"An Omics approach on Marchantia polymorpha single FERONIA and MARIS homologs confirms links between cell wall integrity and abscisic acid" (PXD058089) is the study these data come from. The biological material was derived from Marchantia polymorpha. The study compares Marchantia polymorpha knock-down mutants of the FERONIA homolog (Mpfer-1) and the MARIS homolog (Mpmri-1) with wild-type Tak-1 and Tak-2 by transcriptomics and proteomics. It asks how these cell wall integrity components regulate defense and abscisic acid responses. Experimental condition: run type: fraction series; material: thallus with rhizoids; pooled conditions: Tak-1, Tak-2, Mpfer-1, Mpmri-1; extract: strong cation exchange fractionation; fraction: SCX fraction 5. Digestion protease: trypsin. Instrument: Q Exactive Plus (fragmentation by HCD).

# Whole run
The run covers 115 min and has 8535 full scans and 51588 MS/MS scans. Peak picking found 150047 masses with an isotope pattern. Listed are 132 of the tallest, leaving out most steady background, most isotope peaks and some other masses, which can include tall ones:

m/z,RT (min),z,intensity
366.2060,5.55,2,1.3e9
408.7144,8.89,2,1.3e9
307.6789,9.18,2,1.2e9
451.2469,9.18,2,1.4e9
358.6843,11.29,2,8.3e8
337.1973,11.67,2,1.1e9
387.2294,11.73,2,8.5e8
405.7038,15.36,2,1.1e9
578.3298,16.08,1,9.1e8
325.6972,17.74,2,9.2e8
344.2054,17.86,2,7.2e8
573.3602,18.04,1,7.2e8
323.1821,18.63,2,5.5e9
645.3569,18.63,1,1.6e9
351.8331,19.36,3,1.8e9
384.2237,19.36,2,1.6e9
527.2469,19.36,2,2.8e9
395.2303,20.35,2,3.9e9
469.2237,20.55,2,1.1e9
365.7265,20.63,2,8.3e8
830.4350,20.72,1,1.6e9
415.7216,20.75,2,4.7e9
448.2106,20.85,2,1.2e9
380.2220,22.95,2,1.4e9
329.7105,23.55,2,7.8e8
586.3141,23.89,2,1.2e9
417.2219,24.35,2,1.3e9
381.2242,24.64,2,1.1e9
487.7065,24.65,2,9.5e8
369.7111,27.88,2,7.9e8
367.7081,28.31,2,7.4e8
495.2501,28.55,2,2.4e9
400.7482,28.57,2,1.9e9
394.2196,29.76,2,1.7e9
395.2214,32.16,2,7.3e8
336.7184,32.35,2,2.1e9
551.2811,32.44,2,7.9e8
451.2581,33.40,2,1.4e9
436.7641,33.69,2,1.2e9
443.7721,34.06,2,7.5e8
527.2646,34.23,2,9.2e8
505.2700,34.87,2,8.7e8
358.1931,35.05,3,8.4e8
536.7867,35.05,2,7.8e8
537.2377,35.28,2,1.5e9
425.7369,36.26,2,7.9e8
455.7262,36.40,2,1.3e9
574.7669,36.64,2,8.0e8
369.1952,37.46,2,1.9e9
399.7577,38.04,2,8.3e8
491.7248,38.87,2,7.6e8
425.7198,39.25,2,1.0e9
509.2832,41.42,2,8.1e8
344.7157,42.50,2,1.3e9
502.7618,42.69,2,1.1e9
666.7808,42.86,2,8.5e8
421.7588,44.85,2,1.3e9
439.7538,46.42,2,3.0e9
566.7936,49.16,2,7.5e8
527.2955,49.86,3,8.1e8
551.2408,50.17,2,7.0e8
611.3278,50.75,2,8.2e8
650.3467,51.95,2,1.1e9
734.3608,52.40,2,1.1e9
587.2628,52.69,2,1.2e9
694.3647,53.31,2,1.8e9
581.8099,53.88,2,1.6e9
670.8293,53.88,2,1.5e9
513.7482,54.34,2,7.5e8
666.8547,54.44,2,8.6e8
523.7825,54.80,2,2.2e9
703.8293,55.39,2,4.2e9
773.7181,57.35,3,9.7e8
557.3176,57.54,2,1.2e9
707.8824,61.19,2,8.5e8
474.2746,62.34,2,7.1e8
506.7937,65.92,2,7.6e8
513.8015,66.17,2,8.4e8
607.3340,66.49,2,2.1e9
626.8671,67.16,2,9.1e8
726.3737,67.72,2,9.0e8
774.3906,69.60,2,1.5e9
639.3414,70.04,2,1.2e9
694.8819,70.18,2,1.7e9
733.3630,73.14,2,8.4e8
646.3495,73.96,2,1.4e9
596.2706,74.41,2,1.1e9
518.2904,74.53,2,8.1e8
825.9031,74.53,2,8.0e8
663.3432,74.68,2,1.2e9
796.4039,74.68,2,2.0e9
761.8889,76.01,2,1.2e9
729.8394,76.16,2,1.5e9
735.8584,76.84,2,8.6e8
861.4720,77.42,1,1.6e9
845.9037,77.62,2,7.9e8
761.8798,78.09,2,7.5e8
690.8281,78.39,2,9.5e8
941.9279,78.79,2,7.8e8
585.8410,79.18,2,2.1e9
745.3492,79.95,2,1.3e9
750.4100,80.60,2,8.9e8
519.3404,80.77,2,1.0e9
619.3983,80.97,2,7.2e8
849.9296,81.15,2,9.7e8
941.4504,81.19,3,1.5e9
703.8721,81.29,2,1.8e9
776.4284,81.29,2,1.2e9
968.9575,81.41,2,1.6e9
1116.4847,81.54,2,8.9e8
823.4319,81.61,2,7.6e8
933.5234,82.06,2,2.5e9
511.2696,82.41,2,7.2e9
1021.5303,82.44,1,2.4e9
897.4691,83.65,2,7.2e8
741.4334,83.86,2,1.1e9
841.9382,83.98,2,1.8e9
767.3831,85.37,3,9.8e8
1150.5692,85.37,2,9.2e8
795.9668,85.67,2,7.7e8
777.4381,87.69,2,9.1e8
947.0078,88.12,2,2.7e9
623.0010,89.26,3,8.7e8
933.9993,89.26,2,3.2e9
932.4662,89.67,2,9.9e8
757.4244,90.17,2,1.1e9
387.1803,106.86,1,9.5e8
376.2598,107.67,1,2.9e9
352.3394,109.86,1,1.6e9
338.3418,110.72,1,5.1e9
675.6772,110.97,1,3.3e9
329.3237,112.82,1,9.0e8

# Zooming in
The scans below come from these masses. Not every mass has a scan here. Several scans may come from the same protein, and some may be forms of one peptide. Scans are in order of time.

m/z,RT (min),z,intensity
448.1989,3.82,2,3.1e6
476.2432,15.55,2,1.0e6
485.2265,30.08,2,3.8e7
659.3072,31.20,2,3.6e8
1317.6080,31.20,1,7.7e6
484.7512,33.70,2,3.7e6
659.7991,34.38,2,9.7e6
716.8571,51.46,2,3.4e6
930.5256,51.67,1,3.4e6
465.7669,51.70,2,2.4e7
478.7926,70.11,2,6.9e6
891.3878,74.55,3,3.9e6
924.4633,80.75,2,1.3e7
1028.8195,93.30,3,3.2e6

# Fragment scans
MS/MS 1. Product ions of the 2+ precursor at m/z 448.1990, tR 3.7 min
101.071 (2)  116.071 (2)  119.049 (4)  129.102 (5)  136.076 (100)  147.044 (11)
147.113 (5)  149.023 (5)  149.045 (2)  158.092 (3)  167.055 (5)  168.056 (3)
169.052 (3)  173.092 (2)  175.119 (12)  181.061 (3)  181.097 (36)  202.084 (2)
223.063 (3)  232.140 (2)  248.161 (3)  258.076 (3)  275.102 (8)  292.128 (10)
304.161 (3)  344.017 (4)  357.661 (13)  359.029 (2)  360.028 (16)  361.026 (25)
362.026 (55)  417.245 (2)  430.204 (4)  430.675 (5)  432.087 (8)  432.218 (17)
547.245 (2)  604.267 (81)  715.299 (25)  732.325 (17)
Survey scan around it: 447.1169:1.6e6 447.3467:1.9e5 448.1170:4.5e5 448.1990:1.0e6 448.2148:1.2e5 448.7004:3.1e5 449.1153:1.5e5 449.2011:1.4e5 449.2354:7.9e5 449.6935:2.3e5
Ranking:
* YQGDQER, very high, 99%
Protein: Membrane insertase YidC/Oxa/ALB C-terminal domain-containing protein (AXG93_1193s1020, A0A176WNI3)
Fragment ions:
immonium Q: 101.071
immonium Y: 136.076
y1-NH3: 158.092
y1: 175.119
b2-NH3: 275.102
b2: 292.128
y2: 304.161
y6-H2O 2+: 357.661
y3: 432.218
y4: 547.245
y5: 604.267
y6-NH3: 715.299
y6: 732.325

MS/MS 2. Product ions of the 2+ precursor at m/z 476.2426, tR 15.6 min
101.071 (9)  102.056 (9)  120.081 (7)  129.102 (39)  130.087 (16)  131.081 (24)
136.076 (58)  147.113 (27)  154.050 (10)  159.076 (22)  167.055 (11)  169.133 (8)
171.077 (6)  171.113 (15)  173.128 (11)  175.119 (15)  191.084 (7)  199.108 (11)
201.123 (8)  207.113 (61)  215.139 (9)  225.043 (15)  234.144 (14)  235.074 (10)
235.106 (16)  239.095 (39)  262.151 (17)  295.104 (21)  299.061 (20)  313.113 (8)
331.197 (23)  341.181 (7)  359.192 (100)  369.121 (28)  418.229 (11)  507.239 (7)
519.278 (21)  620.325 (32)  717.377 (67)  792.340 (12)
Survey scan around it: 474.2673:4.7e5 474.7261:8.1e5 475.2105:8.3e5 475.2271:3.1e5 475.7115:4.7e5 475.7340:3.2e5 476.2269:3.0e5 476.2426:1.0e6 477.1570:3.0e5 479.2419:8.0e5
Ranking:
* YAPTTSPSK, very high, 99%
Protein: Glutathione peroxidase (Mp_4g02140, A0AAF6B5F2)
Fragment ions:
y1-H2O: 129.102
y1-NH3: 130.087
immonium Y: 136.076
y1: 147.113
int(PT-CO): 171.113
int(PT): 199.108
a2: 207.113
y2: 234.144
b2: 235.106
y3: 331.197
y7 2+: 359.192
y4: 418.229
y5: 519.278
y6: 620.325
y7: 717.377

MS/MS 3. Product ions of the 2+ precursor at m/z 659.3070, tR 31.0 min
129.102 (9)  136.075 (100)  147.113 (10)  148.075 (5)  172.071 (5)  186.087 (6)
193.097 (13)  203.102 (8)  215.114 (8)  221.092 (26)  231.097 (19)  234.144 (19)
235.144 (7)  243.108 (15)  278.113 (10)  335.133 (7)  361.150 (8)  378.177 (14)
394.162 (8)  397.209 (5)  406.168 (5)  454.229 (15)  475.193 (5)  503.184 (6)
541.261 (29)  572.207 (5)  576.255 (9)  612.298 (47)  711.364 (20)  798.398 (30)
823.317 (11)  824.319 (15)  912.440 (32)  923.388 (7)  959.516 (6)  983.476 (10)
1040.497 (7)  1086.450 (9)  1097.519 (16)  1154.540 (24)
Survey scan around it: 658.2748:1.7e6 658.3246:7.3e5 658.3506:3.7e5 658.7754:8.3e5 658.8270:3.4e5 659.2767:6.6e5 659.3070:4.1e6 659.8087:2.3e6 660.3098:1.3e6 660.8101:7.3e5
Ranking:
* YGGGANSVASGYSK, very high, 99%
Protein: Uncharacterized protein (AXG93_3109s1020, A0A176VS93)
Fragment ions:
y1-H2O: 129.102
immonium Y: 136.075
y1: 147.113
int(GGG): 172.071
int(AN): 186.087
a2: 193.097
b2: 221.092
y2: 234.144
int(GAN): 243.108
b3: 278.113
b4: 335.133
a5: 378.177
y3: 397.209
b5: 406.168
y4: 454.229
b6-NH3: 503.184
y5: 541.261
y6: 612.298
y7: 711.364
y8: 798.398
y9: 912.440
y10: 983.476
y11: 1040.497
y12: 1097.519
y13: 1154.540

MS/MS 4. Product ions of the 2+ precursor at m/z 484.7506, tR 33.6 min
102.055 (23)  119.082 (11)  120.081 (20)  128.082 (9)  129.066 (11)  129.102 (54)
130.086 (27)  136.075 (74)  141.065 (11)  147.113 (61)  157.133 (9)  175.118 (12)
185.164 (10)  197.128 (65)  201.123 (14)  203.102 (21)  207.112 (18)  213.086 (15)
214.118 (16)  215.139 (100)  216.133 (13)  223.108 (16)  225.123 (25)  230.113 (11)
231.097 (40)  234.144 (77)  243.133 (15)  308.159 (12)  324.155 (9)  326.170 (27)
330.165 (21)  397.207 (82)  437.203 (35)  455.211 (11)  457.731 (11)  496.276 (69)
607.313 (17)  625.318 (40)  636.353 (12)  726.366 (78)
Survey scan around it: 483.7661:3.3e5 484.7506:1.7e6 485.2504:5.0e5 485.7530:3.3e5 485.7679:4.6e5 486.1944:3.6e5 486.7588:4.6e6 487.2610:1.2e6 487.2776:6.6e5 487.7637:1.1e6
Ranking:
* ELTEVYSK, very high, 99%
Protein: Glutathione peroxidase (Mp_4g02140, A0AAF6B5F2)
Fragment ions:
a1: 102.055
y1-H2O: 129.102
y1-NH3: 130.086
immonium Y: 136.075
y1: 147.113
int(TE-CO): 203.102
int(TE-H2O): 213.086
a2: 215.139
y2-H2O: 216.133
b2-H2O: 225.123
int(TE): 231.097
y2: 234.144
b2: 243.133
b3-H2O: 326.170
int(TEV): 330.165
y3: 397.207
b4-H2O: 455.211
y4: 496.276
y5-H2O: 607.313
y5: 625.318
y6: 726.366

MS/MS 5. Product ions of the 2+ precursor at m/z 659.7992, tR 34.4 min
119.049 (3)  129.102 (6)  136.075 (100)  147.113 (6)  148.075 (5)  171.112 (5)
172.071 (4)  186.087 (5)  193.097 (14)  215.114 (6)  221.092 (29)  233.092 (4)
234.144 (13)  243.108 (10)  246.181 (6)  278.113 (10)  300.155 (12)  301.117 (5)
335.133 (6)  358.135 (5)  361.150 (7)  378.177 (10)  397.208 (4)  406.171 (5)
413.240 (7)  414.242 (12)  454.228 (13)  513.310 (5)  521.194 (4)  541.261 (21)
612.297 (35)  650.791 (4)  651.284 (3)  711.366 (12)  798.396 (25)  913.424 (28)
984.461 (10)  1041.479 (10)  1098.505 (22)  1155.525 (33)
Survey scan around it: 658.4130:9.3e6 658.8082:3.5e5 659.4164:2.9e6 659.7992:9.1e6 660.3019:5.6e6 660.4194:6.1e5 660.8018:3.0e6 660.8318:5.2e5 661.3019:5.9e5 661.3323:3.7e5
Against scan 3, the neutral mass is about 0.98 Da heavier. Recurring here: scan 3's y1, y2, y3, y4, y5, y6, y7 and y8. Moved by the same mass: scan 3's y9 to 913.424, y10 to 984.461, y11 to 1041.479, y12 to 1098.505, y13 to 1155.525.
Ranking:
* YGGGAN(deam)SVASGYSK, very high, 99%
Protein: Uncharacterized protein (AXG93_3109s1020, A0A176VS93)
Fragment ions:
y1-H2O: 129.102
immonium Y: 136.075
y1: 147.113
int(VA): 171.112
int(GGG): 172.071
int(GGA): 186.087
a2: 193.097
b2: 221.092
y2: 234.144
int(GGGA): 243.108
b3: 278.113
b4: 335.133
a5: 378.177
y3: 397.208
b5: 406.171
y4: 454.228
b6: 521.194
y5: 541.261
y6: 612.297
precursor-H2O 2+: 650.791
precursor-NH3 2+: 651.284
y7: 711.366
y8: 798.396
y9: 913.424
y10: 984.461
y11: 1041.479
y12: 1098.505
y13: 1155.525

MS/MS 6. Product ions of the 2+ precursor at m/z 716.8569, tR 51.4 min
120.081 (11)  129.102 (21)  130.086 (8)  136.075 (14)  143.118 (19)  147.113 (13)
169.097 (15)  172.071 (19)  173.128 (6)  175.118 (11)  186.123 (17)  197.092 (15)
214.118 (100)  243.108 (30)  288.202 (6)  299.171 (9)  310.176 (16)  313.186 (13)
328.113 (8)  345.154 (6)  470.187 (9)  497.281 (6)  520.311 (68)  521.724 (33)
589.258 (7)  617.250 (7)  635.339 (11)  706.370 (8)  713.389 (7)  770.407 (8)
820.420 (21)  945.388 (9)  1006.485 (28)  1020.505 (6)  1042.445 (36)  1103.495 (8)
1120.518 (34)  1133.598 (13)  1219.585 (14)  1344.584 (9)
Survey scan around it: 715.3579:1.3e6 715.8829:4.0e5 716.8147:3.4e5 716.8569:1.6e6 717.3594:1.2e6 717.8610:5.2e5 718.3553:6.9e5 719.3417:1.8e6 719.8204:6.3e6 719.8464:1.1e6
Ranking:
* VNVNGENADPLYK, very high, 99%
Protein: Glutathione peroxidase (Mp_4g02140, A0AAF6B5F2)
Fragment ions:
y1-H2O: 129.102
y1-NH3: 130.086
immonium Y: 136.075
y1: 147.113
int(NG): 172.071
a2: 186.123
b2-NH3: 197.092
b2: 214.118
y2: 310.176
b3: 313.186
y4: 520.311
y5: 635.339
y6: 706.370
y7: 820.420
y9: 1006.485
y10-NH3: 1103.495
y10: 1120.518
y11: 1219.585

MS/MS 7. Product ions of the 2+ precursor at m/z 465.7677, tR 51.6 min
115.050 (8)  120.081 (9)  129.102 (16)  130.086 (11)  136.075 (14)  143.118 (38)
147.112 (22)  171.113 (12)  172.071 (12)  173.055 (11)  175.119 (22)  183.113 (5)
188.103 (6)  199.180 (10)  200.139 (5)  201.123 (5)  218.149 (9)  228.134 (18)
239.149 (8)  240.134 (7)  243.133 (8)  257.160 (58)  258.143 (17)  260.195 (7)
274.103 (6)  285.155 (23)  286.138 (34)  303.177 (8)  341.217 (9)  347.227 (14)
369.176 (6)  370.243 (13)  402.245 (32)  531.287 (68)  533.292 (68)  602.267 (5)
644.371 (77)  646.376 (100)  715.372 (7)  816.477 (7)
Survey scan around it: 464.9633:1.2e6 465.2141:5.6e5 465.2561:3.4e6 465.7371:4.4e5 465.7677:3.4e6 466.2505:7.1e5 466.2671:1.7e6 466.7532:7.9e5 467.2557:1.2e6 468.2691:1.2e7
Ranking:
* GGGILGESIK, very high, 99%
Protein: Glutathione peroxidase (Mp_4g02140, A0AAF6B5F2)
Fragment ions:
b2: 115.050
y1-H2O: 129.102
y1-NH3: 130.086
y1: 147.112
b3: 172.071
int(GGI): 228.134
a4: 257.160
y5-H2O 2+: 258.143
y2: 260.195
int(GES): 274.103
b4: 285.155
int(GGIL): 341.217
y3: 347.227
y5: 533.292
y6: 646.376
y8: 816.477

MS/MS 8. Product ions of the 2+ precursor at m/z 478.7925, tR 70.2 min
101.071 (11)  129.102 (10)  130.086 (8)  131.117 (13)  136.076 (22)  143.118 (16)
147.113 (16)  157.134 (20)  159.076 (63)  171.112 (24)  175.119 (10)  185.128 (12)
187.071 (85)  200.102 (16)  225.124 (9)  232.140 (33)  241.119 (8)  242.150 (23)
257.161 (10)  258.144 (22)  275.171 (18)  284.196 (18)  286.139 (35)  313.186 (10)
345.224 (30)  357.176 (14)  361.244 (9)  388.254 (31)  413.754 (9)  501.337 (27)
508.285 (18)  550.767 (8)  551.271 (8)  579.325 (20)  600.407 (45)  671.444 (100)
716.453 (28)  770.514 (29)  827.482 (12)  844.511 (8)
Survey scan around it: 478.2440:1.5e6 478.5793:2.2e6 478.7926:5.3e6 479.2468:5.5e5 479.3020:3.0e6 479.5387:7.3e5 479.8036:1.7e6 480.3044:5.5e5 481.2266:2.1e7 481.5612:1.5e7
Ranking:
* DAVAVLLQK, very high, 99%
Protein: Rhodanese domain-containing protein (AXG93_2779s1080, A0A176W3E2)
Fragment ions:
immonium Q: 101.071
y1-H2O: 129.102
y1-NH3: 130.086
int(AV-CO): 143.118
y1: 147.113
a2: 159.076
int(AV): 171.112
b2: 187.071
int(LQ): 242.150
y2-H2O: 257.161
a3: 258.144
y2: 275.171
int(AVL): 284.196
b3: 286.139
b4: 357.176
y3: 388.254
y4: 501.337
y5: 600.407
y6: 671.444
y7: 770.514

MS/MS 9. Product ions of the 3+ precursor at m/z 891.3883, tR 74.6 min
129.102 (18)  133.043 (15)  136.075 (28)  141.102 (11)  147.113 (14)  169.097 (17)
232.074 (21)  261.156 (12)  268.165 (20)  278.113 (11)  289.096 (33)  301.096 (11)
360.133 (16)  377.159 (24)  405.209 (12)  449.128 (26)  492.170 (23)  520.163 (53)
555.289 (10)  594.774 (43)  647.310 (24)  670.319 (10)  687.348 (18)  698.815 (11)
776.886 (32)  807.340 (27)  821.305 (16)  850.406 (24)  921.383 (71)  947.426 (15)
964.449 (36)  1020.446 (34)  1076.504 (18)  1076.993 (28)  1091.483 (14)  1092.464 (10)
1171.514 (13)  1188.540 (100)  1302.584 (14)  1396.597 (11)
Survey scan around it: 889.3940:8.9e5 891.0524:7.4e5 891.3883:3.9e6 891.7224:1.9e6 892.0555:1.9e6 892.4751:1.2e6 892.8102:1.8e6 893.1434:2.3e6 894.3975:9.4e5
Ranking:
* AC(cam)C(cam)GAPGFGTLNYNPAVNC(cam)GNAGSNK at M+1, very high, 98%
Protein: GDSL esterase/lipase (AXG93_4874s1010, A0A176WER6)
Fragment ions:
y1-H2O: 129.102
immonium C(cam): 133.043
immonium Y: 136.075
int(AP-CO): 141.102
y1: 147.113
int(AP): 169.097
b2: 232.074
y2: 261.156
int(PAV): 268.165
int(NY): 278.113
int(C(cam)GA): 289.096
y4: 405.209
b4: 449.128
a5: 492.170
b5: 520.163
y12 2+: 594.774
y7: 647.310
y8: 807.340
b8: 821.305
y9: 921.383
y10: 1020.446
y21 2+: 1076.504
y11: 1091.483
b11: 1092.464
y12-NH3: 1171.514
y12: 1188.540
y13: 1302.584

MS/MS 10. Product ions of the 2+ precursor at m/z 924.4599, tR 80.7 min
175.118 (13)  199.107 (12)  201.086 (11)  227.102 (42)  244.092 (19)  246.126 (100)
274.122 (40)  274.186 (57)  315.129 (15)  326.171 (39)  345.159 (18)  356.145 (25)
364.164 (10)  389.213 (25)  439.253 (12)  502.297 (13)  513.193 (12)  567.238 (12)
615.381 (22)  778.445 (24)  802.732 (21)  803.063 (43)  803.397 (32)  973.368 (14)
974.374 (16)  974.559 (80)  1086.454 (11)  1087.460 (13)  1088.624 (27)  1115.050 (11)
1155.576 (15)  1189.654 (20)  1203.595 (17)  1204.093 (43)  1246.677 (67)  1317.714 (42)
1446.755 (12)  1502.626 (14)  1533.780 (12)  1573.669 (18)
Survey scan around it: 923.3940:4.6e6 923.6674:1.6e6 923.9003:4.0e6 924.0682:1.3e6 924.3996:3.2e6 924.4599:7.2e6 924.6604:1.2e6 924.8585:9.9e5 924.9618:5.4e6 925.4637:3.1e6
Ranking:
* GGEASEAGTNPVYLIDVR, very high, 99%
Protein: Rhodanese domain-containing protein (AXG93_2779s1080, A0A176W3E2)
Fragment ions:
y1: 175.118
int(EA): 201.086
b3: 244.092
y2: 274.186
b4: 315.129
y3: 389.213
y4: 502.297
b6-H2O: 513.193
y5: 615.381
y6: 778.445
y8: 974.559
y10: 1189.654
y11: 1246.677
y12: 1317.714
y13: 1446.755
y14: 1533.780

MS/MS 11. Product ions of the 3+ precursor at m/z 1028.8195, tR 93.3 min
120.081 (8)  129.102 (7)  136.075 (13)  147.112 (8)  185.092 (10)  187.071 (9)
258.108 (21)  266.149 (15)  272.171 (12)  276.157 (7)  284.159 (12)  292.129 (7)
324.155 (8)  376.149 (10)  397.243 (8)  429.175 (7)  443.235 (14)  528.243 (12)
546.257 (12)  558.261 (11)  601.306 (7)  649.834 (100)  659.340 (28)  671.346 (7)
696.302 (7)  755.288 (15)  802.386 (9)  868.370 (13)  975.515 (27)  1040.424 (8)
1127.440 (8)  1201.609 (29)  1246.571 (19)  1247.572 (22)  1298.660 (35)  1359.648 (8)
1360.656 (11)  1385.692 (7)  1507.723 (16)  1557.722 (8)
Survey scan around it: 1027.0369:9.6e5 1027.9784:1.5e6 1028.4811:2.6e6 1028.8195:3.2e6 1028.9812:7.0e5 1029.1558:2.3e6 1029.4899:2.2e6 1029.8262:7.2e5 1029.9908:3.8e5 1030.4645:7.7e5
Ranking:
* FDPSVLPYDSYEIGDSPPEPINFEVEK at M+1, high, 90%
Protein: Rhodanese domain-containing protein (AXG93_2779s1080, A0A176W3E2)
Fragment ions:
immonium F: 120.081
y1-H2O: 129.102
immonium Y: 136.075
y1: 147.112
int(PS): 185.092
int(PSV-H2O): 266.149
y2: 276.157
int(PSV): 284.159
int(PPE): 324.155
int(PYD): 376.149
int(PSVL): 397.243
b4-H2O: 429.175
b5-H2O: 528.243
b5: 546.257
y10 2+: 601.306
y11 2+: 649.834
b6: 659.340
int(PYDSYE): 755.288
y8: 975.515
y10: 1201.609
y11: 1298.660
y12: 1385.692
y14: 1557.722

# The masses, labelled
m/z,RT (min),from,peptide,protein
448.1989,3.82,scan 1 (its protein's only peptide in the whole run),YQGDQER,Membrane insertase YidC/Oxa/ALB C-terminal domain-containing protein (A0A176WNI3) (rests on one peptide)
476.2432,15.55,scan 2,YAPTTSPSK,Glutathione peroxidase (A0AAF6B5F2)
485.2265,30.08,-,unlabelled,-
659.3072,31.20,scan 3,YGGGANSVASGYSK,Uncharacterized protein (A0A176VS93)
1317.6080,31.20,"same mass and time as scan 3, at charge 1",YGGGANSVASGYSK,Uncharacterized protein (A0A176VS93)
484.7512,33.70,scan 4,ELTEVYSK,Glutathione peroxidase (A0AAF6B5F2)
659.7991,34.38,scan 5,YGGGAN(deam)SVASGYSK,Uncharacterized protein (A0A176VS93)
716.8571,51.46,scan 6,VNVNGENADPLYK,Glutathione peroxidase (A0AAF6B5F2)
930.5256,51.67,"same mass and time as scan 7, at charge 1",GGGILGESIK,Glutathione peroxidase (A0AAF6B5F2)
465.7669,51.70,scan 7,GGGILGESIK,Glutathione peroxidase (A0AAF6B5F2)
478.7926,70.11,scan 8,DAVAVLLQK,Rhodanese domain-containing protein (A0A176W3E2)
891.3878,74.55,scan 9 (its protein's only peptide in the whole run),AC(cam)C(cam)GAPGFGTLNYNPAVNC(cam)GNAGSNK at M+1,GDSL esterase/lipase (A0A176WER6) (rests on one peptide)
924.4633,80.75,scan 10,GGEASEAGTNPVYLIDVR,Rhodanese domain-containing protein (A0A176W3E2)
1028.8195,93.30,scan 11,FDPSVLPYDSYEIGDSPPEPINFEVEK at M+1,Rhodanese domain-containing protein (A0A176W3E2)

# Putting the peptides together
- Scans 2, 4, 6 and 7: 4 peptides of Glutathione peroxidase (Mp_4g02140, A0AAF6B5F2). These scans cover residues 153-160, 205-217, 224-233 and 251-259 of its 268 residues.
- Scans 8, 10 and 11: 3 peptides of Rhodanese domain-containing protein (AXG93_2779s1080, A0A176W3E2). These scans cover residues 335-343, 347-364 and 449-475 of its 490 residues.